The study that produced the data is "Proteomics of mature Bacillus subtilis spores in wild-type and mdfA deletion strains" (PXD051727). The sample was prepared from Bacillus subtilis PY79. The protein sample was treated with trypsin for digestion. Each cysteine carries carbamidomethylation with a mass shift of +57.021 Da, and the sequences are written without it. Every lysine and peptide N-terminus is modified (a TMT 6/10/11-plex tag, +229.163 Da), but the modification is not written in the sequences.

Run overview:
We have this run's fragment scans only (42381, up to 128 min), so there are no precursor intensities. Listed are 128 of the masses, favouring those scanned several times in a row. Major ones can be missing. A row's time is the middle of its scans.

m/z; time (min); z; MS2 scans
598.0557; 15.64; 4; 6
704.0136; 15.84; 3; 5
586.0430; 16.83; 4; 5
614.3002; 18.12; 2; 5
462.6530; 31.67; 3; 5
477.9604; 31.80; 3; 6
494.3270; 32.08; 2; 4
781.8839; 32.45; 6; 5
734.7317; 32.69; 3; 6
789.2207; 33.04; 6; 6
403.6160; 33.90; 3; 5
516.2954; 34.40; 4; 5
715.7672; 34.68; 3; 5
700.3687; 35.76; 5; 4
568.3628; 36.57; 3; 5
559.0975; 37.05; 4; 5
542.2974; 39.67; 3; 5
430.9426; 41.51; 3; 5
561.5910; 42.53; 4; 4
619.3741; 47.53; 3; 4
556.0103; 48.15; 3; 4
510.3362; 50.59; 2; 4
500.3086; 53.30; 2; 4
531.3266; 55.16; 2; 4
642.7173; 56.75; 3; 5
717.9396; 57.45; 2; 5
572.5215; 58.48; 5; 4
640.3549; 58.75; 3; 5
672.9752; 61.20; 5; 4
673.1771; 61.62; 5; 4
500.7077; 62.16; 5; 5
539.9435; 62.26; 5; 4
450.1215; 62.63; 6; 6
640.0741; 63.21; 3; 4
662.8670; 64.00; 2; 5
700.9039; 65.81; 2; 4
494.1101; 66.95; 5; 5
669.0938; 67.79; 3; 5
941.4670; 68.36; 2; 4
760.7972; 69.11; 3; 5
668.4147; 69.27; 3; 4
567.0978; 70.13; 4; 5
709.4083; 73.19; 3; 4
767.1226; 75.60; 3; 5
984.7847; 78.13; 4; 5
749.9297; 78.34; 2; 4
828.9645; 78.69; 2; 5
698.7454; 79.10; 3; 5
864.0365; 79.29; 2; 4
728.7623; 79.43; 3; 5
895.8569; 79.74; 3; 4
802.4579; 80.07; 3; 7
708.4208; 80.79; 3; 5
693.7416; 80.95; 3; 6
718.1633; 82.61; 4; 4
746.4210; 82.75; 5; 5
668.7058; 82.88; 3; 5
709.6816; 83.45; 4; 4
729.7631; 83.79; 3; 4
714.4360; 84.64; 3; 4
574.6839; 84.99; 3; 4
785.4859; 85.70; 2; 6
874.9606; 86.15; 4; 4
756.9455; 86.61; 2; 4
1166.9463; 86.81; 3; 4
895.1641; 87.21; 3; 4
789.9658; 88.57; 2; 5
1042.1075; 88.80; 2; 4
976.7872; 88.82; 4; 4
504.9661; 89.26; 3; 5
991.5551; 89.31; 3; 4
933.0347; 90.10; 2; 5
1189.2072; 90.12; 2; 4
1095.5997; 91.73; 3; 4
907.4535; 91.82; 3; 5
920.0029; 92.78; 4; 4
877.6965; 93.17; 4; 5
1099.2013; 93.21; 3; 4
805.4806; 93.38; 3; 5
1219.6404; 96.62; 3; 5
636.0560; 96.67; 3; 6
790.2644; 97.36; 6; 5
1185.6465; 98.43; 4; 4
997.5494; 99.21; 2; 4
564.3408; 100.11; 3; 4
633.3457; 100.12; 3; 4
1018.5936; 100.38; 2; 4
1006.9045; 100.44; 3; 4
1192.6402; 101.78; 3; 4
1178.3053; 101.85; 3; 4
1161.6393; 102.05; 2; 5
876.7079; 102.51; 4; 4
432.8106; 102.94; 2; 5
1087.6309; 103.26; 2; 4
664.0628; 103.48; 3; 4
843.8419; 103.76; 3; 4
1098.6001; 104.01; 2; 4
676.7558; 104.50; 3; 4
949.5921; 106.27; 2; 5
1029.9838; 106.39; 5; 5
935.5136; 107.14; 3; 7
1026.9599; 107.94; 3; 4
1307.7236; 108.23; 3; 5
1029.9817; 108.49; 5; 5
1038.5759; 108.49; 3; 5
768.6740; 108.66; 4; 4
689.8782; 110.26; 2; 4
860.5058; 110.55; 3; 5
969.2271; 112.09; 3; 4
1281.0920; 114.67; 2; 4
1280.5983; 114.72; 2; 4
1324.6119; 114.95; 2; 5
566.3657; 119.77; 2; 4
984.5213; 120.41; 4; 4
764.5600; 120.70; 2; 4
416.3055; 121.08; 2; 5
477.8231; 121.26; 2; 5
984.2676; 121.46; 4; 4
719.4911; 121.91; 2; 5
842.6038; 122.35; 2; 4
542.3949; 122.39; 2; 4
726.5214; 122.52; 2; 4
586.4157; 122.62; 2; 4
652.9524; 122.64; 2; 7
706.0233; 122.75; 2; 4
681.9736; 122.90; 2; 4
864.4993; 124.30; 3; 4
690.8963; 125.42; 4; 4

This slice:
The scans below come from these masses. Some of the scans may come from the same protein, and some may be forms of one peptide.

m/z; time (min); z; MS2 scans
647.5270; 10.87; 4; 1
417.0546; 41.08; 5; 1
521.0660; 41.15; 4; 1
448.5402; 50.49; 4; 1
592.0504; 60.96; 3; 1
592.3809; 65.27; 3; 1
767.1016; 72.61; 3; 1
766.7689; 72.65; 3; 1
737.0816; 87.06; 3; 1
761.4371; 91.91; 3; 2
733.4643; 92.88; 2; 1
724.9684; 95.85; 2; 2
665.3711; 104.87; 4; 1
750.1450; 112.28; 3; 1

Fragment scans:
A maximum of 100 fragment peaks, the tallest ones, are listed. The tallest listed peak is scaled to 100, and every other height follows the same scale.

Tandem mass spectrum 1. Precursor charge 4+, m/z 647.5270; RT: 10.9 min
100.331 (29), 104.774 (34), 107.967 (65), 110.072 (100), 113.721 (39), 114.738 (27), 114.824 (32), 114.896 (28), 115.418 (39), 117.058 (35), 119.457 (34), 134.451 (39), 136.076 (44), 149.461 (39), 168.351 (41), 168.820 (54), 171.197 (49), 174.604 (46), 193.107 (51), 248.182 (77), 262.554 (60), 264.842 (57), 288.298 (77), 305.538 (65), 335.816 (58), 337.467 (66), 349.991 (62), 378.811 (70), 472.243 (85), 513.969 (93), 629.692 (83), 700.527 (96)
Proposed peptide: none found

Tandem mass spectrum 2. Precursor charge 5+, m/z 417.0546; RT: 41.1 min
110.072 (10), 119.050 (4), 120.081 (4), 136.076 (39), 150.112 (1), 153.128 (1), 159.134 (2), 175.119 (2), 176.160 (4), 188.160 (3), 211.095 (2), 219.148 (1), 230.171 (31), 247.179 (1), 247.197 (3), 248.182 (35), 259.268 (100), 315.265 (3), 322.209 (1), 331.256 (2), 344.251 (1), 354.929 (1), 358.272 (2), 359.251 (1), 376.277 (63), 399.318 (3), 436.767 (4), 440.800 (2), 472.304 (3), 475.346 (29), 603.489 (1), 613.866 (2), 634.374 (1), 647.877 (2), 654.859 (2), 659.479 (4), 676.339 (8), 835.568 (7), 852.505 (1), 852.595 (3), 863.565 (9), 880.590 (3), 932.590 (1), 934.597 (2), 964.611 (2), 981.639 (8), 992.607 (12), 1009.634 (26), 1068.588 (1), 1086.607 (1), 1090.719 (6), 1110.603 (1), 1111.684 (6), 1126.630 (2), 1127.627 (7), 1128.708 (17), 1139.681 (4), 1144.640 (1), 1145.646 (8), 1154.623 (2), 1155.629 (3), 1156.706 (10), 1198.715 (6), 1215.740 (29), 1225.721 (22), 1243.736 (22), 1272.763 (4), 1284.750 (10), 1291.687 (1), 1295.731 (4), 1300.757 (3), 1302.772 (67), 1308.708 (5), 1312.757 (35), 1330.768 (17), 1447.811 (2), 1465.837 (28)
Proposed peptide: RKHEFSSYLVK 99%
Assigned peaks: immonium H at 110.072 | immonium F at 120.081 | immonium Y at 136.076 | cleaved tag at 230.171 | y1-NH3+ at 359.251 | y1+ at 376.277 | b3++ at 440.800 | y2+ at 475.346 | a3+ at 852.595 | b3-NH3+ at 863.565 | b3+ at 880.590 | a4+ at 981.639 | b4-NH3+ at 992.607 | b4+ at 1009.634 | a5+ at 1128.708 | b5-NH3+ at 1139.681 | b5+ at 1156.706 | a6+ at 1215.740 | b6-H2O+ at 1225.721 | b6+ at 1243.736 | a7+ at 1302.772 | b7-H2O+ at 1312.757 | b7+ at 1330.768

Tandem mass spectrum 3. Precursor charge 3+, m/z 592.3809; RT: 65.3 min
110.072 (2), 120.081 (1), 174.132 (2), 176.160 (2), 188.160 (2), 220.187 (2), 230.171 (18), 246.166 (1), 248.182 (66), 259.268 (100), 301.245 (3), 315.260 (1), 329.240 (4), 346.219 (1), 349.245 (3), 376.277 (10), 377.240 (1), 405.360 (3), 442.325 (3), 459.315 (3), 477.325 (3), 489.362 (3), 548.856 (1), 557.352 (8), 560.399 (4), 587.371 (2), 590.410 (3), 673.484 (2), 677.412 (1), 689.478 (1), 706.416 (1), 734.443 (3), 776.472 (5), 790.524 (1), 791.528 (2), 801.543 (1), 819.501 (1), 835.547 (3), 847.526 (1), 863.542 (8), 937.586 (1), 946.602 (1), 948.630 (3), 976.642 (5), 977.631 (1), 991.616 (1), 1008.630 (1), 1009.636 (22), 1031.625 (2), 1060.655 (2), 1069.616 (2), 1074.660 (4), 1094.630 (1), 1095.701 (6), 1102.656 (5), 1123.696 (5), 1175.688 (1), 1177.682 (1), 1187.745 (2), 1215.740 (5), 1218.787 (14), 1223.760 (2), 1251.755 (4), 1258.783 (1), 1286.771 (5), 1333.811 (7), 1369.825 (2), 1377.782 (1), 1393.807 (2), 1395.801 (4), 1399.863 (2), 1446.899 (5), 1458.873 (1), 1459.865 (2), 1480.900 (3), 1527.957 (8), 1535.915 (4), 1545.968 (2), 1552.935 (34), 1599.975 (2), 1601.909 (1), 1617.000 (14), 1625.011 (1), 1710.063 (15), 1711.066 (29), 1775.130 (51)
Proposed peptide: no peptide assigned

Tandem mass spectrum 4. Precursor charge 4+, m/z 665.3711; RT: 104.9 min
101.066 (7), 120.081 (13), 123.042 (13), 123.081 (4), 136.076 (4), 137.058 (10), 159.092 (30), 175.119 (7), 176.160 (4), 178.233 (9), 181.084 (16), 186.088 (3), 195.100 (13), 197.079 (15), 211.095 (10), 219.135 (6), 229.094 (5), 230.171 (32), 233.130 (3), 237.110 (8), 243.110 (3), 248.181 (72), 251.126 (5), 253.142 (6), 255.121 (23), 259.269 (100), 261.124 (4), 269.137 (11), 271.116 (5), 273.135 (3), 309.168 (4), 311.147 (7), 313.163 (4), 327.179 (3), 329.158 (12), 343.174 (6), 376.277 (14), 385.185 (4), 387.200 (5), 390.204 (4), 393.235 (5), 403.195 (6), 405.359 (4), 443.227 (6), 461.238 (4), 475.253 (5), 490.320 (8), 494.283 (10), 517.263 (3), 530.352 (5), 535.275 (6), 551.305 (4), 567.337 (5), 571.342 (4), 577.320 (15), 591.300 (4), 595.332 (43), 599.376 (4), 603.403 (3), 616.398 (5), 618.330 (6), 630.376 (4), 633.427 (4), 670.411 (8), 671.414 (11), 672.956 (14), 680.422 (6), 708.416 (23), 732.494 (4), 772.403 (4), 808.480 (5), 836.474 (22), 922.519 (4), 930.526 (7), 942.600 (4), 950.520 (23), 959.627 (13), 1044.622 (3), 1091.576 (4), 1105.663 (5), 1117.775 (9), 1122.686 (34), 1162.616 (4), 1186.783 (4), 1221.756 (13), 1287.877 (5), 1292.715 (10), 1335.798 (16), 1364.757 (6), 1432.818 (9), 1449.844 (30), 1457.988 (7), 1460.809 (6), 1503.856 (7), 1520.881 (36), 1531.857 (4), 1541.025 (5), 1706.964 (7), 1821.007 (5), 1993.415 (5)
Proposed peptide: no confident match

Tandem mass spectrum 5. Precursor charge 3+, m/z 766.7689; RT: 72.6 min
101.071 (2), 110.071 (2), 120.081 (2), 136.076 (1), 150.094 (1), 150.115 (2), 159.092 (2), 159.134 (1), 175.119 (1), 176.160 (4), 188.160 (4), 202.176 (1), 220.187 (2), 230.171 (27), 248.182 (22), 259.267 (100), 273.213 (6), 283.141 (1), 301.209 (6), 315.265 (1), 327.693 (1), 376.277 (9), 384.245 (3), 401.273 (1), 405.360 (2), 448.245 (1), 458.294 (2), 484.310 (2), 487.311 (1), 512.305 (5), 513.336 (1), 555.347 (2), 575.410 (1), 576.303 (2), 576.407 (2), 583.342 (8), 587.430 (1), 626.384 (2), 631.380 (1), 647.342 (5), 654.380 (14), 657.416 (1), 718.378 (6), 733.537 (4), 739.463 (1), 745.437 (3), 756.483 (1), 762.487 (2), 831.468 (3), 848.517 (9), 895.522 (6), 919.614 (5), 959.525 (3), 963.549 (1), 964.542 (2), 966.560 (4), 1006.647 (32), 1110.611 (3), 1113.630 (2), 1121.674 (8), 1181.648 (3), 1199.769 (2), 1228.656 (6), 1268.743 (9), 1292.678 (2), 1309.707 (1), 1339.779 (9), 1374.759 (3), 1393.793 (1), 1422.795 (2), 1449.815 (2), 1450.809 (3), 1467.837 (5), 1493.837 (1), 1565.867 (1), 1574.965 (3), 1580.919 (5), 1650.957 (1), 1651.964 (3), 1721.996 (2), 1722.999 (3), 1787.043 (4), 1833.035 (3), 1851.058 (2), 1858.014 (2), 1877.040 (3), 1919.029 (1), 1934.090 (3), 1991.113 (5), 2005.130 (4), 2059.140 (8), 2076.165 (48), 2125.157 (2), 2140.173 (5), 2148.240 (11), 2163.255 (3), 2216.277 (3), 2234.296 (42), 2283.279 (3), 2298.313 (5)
Proposed peptide: AM[Oxidation]QAALQAFDSWKK 99%
Assigned peaks: immonium Q at 101.071 | immonium F at 120.081 | immonium W at 159.092 | cleaved tag at 230.171 | a1+ at 273.213 | b1+ at 301.209 | y1+ at 376.277 | b2-CH4SO+ at 384.245 | b2+ at 448.245 | b3-CH4SO+ at 512.305 | b3+ at 576.303 | b4-CH4SO+ at 583.342 | int. SWK at 631.380 | b4+ at 647.342 | b5-CH4SO+ at 654.380 | b5+ at 718.378 | y2+ at 733.537 | parent-CH4SO+++ at 745.437 | b6+ at 831.468 | b7-CH4SO+ at 895.522 | y3+ at 919.614 | b7+ at 959.525 | b8-CH4SO+ at 966.560 | y4+ at 1006.647 | b9-CH4SO+ at 1113.630 | y5+ at 1121.674 | b10-CH4SO+ at 1228.656 | y6+ at 1268.743 | y7+ at 1339.779 | y8-NH3+ at 1450.809 | y8+ at 1467.837 | y9+ at 1580.919 | y10+ at 1651.964 | y11+ at 1722.999 | y12-H2O+ at 1833.035 | y12+ at 1851.058 | y13-CH4SO+ at 1934.090

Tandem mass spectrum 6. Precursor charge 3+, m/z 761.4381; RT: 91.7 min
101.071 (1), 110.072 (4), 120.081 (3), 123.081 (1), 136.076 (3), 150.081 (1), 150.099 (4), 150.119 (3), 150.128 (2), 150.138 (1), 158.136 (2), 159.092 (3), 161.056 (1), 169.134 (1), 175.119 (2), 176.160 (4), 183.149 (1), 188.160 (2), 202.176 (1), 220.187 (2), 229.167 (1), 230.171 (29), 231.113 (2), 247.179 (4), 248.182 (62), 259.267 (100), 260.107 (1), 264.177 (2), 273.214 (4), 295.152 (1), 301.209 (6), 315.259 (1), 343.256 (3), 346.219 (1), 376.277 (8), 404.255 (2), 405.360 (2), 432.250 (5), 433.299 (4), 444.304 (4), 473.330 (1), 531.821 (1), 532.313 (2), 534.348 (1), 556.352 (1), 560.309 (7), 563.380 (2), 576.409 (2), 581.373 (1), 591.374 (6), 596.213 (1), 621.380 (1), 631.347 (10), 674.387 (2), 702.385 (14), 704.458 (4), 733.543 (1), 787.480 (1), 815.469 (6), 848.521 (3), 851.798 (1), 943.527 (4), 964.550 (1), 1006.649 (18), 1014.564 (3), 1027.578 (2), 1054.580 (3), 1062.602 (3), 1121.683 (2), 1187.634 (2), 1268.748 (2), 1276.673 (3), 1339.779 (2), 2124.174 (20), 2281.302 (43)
Compared with scan 5, the neutral mass is about 15.99 Da lighter. Recurring here: that scan's b1+, y1+, y2+, y4+, y5+, y6+ and y7+. Moved by the same mass: scan 5's b2+ to 432.250, b3+ to 560.309, b4+ to 631.347, b5+ to 702.385, b6+ to 815.469.
Proposed peptide: AMQAALQAFDSWKK 99%
Assigned peaks: immonium Q at 101.071 | immonium F at 120.081 | immonium W at 159.092 | cleaved tag at 230.171 | a1+ at 273.214 | b1+ at 301.209 | y1+ at 376.277 | a2+ at 404.255 | b2+ at 432.250 | a3+ at 532.313 | b3+ at 560.309 | b4+ at 631.347 | a5+ at 674.387 | b5+ at 702.385 | y2+ at 733.543 | a6+ at 787.480 | b6+ at 815.469 | b7+ at 943.527 | y4+ at 1006.649 | b8+ at 1014.564 | y5+ at 1121.683 | y6+ at 1268.748 | b10+ at 1276.673 | y7+ at 1339.779

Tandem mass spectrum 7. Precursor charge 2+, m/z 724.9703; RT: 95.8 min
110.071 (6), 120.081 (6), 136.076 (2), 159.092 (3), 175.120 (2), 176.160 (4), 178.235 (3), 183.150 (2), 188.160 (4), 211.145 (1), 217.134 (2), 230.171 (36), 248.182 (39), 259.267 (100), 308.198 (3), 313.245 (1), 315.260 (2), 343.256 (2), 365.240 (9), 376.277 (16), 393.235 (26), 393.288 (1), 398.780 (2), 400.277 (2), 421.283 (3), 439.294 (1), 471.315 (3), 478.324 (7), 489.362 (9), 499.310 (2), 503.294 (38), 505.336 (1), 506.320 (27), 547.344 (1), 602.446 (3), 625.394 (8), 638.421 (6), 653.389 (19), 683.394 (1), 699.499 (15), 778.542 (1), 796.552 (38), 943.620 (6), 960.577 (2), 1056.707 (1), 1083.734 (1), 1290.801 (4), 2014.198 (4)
Proposed peptide: YLFPPLLK 99%
Assigned peaks: immonium F at 120.081 | immonium Y at 136.076 | int. PL-CO at 183.150 | int. PL at 211.145 | cleaved tag at 230.171 | int. PPL at 308.198 | a1+ at 365.240 | y1+ at 376.277 | b1+ at 393.235 | y5++ at 398.780 | int. PPLL at 421.283 | a2+ at 478.324 | y2+ at 489.362 | b2+ at 506.320 | y3+ at 602.446 | a3+ at 625.394 | b3+ at 653.389 | y4+ at 699.499 | y5+ at 796.552 | y6+ at 943.620 | b6+ at 960.577 | y7+ at 1056.707

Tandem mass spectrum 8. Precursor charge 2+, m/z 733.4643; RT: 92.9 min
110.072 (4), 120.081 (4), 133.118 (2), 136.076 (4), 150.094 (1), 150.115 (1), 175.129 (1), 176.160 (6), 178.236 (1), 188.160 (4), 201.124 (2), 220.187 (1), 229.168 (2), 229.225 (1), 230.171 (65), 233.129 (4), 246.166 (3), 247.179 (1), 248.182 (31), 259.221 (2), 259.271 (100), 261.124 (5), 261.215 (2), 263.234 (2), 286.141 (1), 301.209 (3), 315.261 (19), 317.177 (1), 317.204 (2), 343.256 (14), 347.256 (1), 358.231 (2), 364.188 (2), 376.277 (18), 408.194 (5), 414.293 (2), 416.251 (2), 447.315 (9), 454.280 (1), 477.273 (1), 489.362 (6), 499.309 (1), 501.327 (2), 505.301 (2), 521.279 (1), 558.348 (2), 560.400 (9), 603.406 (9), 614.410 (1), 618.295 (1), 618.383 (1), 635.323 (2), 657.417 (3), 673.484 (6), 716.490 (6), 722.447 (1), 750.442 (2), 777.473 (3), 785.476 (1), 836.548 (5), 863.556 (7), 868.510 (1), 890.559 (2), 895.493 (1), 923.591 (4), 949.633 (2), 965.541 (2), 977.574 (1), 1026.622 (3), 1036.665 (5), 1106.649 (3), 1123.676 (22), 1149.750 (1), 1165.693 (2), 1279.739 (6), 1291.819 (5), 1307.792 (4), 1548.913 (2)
Proposed peptide: IPYFLNLK 99%
Assigned peaks: immonium F at 120.081 | immonium Y at 136.076 | cleaved tag at 230.171 | a1+ at 315.261 | b1+ at 343.256 | y1+ at 376.277 | int. PYF at 408.194 | y2+ at 489.362 | y6-NH3++ at 505.301 | int. PYFL at 521.279 | y3+ at 603.406 | int. PYFLN at 635.323 | y4+ at 716.490 | a4+ at 722.447 | b4+ at 750.442 | y5+ at 863.556 | b6+ at 977.574 | y6+ at 1026.622 | y7-NH3+ at 1106.649 | y7+ at 1123.676

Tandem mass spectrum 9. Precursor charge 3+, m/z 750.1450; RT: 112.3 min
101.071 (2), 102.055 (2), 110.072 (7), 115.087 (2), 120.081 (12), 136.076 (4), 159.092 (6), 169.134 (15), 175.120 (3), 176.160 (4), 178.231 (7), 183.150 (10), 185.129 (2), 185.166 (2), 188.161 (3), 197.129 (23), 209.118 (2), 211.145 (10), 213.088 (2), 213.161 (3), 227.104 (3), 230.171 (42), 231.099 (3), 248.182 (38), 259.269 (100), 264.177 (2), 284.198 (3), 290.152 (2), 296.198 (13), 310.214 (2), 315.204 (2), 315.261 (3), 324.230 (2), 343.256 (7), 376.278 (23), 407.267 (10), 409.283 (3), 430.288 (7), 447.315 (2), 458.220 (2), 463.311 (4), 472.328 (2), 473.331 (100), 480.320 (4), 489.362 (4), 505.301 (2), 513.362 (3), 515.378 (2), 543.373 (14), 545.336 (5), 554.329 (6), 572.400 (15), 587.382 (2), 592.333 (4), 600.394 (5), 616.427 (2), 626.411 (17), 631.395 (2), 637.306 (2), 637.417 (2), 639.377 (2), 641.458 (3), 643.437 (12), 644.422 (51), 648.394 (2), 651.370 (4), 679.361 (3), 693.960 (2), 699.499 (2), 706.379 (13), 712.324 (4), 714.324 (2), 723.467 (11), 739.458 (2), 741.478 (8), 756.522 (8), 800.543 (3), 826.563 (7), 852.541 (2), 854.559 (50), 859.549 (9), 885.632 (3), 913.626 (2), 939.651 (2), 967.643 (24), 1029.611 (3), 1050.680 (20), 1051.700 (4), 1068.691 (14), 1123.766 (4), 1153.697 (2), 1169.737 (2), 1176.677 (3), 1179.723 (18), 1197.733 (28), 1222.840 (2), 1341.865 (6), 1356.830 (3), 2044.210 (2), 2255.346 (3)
Proposed peptide: LSITPLLTEPVVLAVPK 99%
Assigned peaks: immonium E at 102.055 | int. PV-CO at 169.134 | int. PL-CO at 183.150 | int. LA at 185.129 | int. VL-CO at 185.166 | int. PV at 197.129 | int. PL at 211.145 | int. TE-H2O at 213.088 | int. VL at 213.161 | int. EP at 227.104 | cleaved tag at 230.171 | int. TE at 231.099 | int. VLA at 284.198 | int. PVV at 296.198 | a1+ at 315.261 | int. PLL at 324.230 | b1+ at 343.256 | y1+ at 376.278 | int. PVVL at 409.283 | b2+ at 430.288 | y2+ at 473.331 | int. PVVLA at 480.320 | a3+ at 515.378 | b3+ at 543.373 | y3+ at 572.400 | a4+ at 616.427 | b4-H2O+ at 626.411 | y4+ at 643.437 | b4+ at 644.422 | int. PLLTEP at 651.370 | b5-H2O+ at 723.467 | b5+ at 741.478 | y5+ at 756.522 | a6+ at 826.563 | b6+ at 854.559 | a7+ at 939.651 | b7+ at 967.643 | b8-H2O+ at 1050.680 | b8+ at 1068.691 | a9+ at 1169.737 | b9-H2O+ at 1179.723 | b9+ at 1197.733

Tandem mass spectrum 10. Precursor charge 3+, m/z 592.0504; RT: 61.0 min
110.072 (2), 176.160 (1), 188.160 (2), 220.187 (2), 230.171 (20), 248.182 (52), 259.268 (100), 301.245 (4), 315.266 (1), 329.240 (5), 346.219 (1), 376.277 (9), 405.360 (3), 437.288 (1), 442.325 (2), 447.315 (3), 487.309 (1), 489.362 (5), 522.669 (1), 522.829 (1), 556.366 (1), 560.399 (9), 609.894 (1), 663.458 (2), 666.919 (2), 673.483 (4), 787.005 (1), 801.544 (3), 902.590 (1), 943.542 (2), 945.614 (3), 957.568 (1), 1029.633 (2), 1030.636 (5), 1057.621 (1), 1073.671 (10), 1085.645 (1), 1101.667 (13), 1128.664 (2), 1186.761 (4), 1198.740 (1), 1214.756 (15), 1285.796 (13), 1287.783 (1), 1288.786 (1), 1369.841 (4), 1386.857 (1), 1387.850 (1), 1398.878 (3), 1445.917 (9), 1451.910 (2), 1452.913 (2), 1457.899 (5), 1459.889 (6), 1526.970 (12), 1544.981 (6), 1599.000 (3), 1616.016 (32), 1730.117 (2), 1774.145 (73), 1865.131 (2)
Proposed peptide: SEGLKQLALK 75%
Assigned peaks: cleaved tag at 230.171 | y1+ at 376.277 | b5++ at 487.309 | y2+ at 489.362 | y3+ at 560.399 | y4+ at 673.483 | y5+ at 801.544 | a6+ at 1073.671 | b6+ at 1101.667 | a7+ at 1186.761 | b7+ at 1214.756 | b8+ at 1285.796 | b9+ at 1398.878 | parent+ at 1774.145

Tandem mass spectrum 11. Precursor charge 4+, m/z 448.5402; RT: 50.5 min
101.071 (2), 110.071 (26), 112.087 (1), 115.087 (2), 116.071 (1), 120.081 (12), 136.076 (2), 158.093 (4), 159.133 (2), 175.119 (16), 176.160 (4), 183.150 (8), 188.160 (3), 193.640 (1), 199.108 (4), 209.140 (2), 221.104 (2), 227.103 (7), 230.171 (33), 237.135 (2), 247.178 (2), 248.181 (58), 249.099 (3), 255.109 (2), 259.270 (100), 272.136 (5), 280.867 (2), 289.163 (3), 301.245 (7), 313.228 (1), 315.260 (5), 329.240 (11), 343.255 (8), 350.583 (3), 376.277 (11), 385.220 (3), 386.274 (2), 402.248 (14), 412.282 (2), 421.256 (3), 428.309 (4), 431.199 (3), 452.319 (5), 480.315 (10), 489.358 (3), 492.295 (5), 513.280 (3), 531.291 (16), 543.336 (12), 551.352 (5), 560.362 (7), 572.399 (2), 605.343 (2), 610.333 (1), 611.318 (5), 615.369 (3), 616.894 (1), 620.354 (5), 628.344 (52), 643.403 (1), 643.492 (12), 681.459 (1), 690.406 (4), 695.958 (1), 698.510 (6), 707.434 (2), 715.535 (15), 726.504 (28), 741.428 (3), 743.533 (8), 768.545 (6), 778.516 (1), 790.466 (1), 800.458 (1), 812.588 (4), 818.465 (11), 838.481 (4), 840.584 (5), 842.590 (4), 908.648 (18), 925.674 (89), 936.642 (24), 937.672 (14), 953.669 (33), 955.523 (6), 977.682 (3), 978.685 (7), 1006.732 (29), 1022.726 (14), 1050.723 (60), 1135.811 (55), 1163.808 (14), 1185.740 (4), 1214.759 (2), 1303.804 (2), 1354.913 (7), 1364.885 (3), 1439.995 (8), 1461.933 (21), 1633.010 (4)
Proposed peptide: RKPLPLPELNR 99%
Assigned peaks: immonium R-NH3 at 112.087 | y1-NH3+ at 158.093 | y1+ at 175.119 | b1++ at 193.640 | cleaved tag at 230.171 | y2-NH3+ at 272.136 | b3+++ at 280.867 | y2+ at 289.163 | y3-NH3+ at 385.220 | b1+ at 386.274 | y3+ at 402.248 | b3-NH3++ at 412.282 | y4-H2O+ at 513.280 | y4+ at 531.291 | y5-H2O+ at 610.333 | y5-NH3+ at 611.318 | y5+ at 628.344 | a2+ at 715.535 | b2-NH3+ at 726.504 | y6+ at 741.428 | b2+ at 743.533 | a3+ at 812.588 | y7+ at 838.481 | b3+ at 840.584 | a4+ at 925.674 | b4-NH3+ at 936.642 | b4+ at 953.669 | a5+ at 1022.726 | b5+ at 1050.723 | a6+ at 1135.811 | b6+ at 1163.808

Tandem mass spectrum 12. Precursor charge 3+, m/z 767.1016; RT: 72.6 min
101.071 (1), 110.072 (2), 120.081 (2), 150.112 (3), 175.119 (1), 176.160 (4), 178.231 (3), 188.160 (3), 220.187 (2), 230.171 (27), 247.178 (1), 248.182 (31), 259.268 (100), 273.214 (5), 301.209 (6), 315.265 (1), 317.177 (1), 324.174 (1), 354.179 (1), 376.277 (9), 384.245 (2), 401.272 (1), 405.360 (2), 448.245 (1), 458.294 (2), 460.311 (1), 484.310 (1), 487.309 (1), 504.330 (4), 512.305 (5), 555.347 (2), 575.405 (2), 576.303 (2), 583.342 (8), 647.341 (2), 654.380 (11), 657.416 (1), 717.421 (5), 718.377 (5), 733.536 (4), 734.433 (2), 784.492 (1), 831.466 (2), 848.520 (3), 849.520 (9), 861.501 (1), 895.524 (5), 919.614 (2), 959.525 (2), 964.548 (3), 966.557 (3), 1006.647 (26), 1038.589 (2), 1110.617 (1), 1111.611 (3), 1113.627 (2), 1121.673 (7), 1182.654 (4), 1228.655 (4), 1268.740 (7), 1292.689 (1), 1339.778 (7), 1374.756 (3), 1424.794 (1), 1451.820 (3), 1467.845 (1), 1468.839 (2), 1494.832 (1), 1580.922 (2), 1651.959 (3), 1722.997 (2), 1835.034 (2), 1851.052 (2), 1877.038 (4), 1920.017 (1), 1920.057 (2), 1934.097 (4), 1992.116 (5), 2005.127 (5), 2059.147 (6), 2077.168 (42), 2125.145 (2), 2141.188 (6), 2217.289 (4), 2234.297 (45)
Proposed peptide: AM[Oxidation]QAALQAFDSWKK picked at isotope +1 99%
Assigned peaks: immonium Q at 101.071 | immonium F at 120.081 | cleaved tag at 230.171 | a1+ at 273.214 | b1+ at 301.209 | y1+ at 376.277 | b2-CH4SO+ at 384.245 | b2+ at 448.245 | y3++ at 460.311 | b3-CH4SO+ at 512.305 | b3+ at 576.303 | b4-CH4SO+ at 583.342 | b4+ at 647.341 | b5-CH4SO+ at 654.380 | b5+ at 718.377 | y2+ at 733.536 | b6+ at 831.466 | b7-CH4SO+ at 895.524 | y3+ at 919.614 | b7+ at 959.525 | b8-CH4SO+ at 966.557 | y4+ at 1006.647 | b9-CH4SO+ at 1113.627 | y5+ at 1121.673 | b10-CH4SO+ at 1228.655 | y6+ at 1268.740 | y7+ at 1339.778 | y8+ at 1467.845 | y8+ iso1 at 1468.839 | y9+ at 1580.922 | y10+ at 1651.959 | y11+ at 1722.997 | y12+ at 1851.052 | y13-CH4SO+ at 1934.097

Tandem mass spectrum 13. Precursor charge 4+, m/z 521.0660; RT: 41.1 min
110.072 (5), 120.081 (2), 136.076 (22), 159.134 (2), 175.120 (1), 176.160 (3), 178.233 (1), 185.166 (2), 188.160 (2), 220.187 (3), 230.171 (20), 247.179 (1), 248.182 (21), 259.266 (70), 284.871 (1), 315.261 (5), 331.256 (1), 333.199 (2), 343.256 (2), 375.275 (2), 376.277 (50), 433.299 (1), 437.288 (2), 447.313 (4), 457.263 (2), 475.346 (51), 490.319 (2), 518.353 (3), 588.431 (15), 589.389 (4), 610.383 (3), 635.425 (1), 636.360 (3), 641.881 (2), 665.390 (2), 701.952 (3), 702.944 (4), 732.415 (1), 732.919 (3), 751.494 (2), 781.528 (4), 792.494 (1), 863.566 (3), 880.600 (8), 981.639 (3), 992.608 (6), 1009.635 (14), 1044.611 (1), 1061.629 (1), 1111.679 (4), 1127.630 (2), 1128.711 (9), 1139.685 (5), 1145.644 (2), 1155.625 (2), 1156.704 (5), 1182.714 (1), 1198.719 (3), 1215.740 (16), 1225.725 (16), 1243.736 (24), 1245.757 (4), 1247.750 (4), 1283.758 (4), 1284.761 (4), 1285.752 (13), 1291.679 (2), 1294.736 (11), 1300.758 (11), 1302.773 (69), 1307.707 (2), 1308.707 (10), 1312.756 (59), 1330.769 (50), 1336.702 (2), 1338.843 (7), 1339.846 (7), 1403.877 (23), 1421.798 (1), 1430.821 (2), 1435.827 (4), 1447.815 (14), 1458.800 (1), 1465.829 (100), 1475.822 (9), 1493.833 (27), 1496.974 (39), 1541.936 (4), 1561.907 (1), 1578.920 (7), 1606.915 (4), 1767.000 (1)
The same neutral mass as scan 2, in a different charge state and at about the same time. Shared peaks include that scan's b3+, b4+, b5+, b6+, b7+, y1+ and y2+.
Proposed peptide: RKHEFSSYLVK 99%
Assigned peaks: immonium H at 110.072 | immonium F at 120.081 | immonium Y at 136.076 | cleaved tag at 230.171 | y1+ at 376.277 | y2+ at 475.346 | y3+ at 588.431 | y4+ at 751.494 | b3-NH3+ at 863.566 | b3+ at 880.600 | a4+ at 981.639 | b4-NH3+ at 992.608 | b4+ at 1009.635 | a5+ at 1128.711 | b5-NH3+ at 1139.685 | b5+ at 1156.704 | a6+ at 1215.740 | b6-H2O+ at 1225.725 | b6+ at 1243.736 | a7+ at 1302.773 | b7-H2O+ at 1312.756 | b7+ at 1330.769 | a8+ at 1465.829 | b8-H2O+ at 1475.822 | b8+ at 1493.833 | a9+ at 1578.920 | b9+ at 1606.915

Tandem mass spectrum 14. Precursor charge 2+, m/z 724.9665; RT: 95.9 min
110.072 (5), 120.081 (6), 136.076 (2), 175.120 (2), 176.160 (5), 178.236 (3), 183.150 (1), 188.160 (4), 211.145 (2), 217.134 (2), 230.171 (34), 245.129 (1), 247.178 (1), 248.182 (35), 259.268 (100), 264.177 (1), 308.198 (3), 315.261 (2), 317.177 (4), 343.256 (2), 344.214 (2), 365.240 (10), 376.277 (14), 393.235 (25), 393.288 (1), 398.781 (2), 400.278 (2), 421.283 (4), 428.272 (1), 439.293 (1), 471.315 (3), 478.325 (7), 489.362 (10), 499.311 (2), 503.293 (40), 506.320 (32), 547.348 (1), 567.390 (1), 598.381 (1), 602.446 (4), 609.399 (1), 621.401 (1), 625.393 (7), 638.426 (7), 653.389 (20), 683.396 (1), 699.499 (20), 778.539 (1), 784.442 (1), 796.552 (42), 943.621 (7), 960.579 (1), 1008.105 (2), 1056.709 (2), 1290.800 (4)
Same precursor as scan 7 and at about the same time. The peaks in common include that scan's y1+, y2+, y3+, y4+, y5+, y5++, y6+ and y7+.
Proposed peptide: YLFPPLLK 99%
Assigned peaks: immonium F at 120.081 | immonium Y at 136.076 | int. PL-CO at 183.150 | int. PL at 211.145 | int. FP-CO at 217.134 | cleaved tag at 230.171 | int. FP at 245.129 | int. PPL at 308.198 | a1+ at 365.240 | y1+ at 376.277 | b1+ at 393.235 | y5++ at 398.781 | int. PPLL at 421.283 | a2+ at 478.325 | y2+ at 489.362 | b2+ at 506.320 | y3+ at 602.446 | a3+ at 625.393 | b3+ at 653.389 | y4+ at 699.499 | y5+ at 796.552 | y6+ at 943.621 | b6+ at 960.579 | y7+ at 1056.709

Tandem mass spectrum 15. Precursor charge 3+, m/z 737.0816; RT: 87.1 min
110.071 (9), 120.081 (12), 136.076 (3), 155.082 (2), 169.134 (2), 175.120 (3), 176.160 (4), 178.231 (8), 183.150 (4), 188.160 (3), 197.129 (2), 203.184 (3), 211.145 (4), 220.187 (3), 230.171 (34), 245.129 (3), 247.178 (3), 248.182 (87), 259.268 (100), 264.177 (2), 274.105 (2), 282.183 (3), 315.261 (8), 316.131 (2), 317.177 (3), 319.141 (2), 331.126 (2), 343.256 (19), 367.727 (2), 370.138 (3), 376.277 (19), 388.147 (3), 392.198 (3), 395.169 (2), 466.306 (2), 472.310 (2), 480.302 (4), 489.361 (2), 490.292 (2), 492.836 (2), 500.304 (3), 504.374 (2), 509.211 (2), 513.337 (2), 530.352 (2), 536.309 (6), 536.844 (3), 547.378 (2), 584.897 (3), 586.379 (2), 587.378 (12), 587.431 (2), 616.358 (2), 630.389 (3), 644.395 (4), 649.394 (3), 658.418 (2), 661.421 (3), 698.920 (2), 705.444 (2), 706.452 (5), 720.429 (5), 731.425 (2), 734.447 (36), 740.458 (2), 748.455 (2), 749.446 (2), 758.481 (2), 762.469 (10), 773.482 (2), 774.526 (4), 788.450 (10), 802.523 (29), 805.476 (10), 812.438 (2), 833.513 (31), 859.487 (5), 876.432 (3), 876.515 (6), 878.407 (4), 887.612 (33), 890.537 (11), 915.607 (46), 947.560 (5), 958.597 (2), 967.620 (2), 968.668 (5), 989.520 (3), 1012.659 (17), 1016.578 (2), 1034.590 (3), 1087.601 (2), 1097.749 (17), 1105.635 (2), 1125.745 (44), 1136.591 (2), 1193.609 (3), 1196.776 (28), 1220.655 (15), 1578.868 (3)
Proposed peptide: LM[Oxidation]QEEIFGPVVAICK picked at isotope +1 90%
Assigned peaks: immonium F at 120.081 | cleaved tag at 230.171 | a1+ at 315.261 | b1+ at 343.256 | y1+ at 376.277 | b2+ at 490.292 | y2+ at 536.309 | y3+ at 649.394 | y4+ at 720.429 | y11++ at 731.425 | b5-CH4SO+ at 812.438 | b5+ at 876.432 | b6+ at 989.520 | b7+ at 1136.591 | b8+ at 1193.609

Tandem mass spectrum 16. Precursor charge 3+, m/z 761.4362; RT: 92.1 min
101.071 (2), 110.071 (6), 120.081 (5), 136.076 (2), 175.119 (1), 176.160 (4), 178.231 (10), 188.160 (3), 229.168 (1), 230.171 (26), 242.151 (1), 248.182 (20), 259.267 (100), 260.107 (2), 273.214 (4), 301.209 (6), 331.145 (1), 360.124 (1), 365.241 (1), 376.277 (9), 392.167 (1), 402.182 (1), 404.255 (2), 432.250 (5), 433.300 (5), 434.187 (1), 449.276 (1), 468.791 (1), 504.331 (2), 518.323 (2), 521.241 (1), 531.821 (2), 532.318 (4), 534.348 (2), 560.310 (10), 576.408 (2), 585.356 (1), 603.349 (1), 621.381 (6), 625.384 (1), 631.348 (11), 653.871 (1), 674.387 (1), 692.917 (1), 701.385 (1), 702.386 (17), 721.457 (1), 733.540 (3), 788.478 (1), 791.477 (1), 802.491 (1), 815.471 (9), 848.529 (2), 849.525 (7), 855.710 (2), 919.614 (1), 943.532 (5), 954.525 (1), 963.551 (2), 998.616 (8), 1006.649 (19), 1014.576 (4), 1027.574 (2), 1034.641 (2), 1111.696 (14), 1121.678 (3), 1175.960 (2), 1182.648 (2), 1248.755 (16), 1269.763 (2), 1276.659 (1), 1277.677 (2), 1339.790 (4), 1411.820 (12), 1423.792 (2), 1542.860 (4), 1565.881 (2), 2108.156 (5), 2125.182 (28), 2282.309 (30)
The same precursor as scan 6 and at about the same time. Recurring here: that scan's b7+, b8+, b10+, y1+, y2+, y4+, y5+ and y7+.
Proposed peptide: AMQAALQAFDSWKK 99%
Assigned peaks: immonium Q at 101.071 | immonium F at 120.081 | cleaved tag at 230.171 | a1+ at 273.214 | b1+ at 301.209 | int. MQA at 331.145 | y1+ at 376.277 | int. MQAA at 402.182 | a2+ at 404.255 | b2+ at 432.250 | a3+ at 532.318 | b3+ at 560.310 | a4+ at 603.349 | b4+ at 631.348 | a5+ at 674.387 | b5+ at 702.386 | y2+ at 733.540 | b6+ at 815.471 | y3+ at 919.614 | b7+ at 943.532 | y4+ at 1006.649 | b8+ at 1014.576 | y5+ at 1121.678 | b10+ at 1276.659 | y7+ at 1339.790 | parent+ at 2282.309

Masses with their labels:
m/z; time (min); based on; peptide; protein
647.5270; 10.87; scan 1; not assigned; -
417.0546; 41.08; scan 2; RKHEFSSYLVK; rocA
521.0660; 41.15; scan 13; RKHEFSSYLVK; rocA
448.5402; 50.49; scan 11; RKPLPLPELNR; pksL
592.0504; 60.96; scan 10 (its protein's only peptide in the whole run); SEGLKQLALK (uncertain); mycB, if the peptide is right (rests on one peptide)
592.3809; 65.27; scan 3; not assigned; -
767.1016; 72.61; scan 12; AM[Oxidation]QAALQAFDSWKK picked at isotope +1; rocA
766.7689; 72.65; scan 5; AM[Oxidation]QAALQAFDSWKK; rocA
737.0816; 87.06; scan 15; LM[Oxidation]QEEIFGPVVAICK picked at isotope +1; rocA
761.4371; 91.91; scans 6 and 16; AMQAALQAFDSWKK; rocA
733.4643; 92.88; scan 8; IPYFLNLK; pksL
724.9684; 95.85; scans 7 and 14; YLFPPLLK; ycgK
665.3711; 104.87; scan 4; not assigned; -
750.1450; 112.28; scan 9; LSITPLLTEPVVLAVPK; ycgK

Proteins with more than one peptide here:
- Scans 2, 5, 6, 12, 13, 15 and 16: 3 peptides of 1-pyrroline-5-carboxylate dehydrogenase (rocA, P39634). These scans cover residues 78-91, 111-121 and 412-426 of its 515 residues.
- Scans 7, 9 and 14: 2 peptides of Uncharacterized HTH-type transcriptional regulator YcgK (ycgK, P94387). These scans cover residues 104-111 and 155-171 of its 324 residues.
- Scans 8 and 11: 2 peptides of Polyketide synthase PksL (pksL, Q05470). These scans cover residues 3023-3030 and 4496-4506 of its 4538 residues.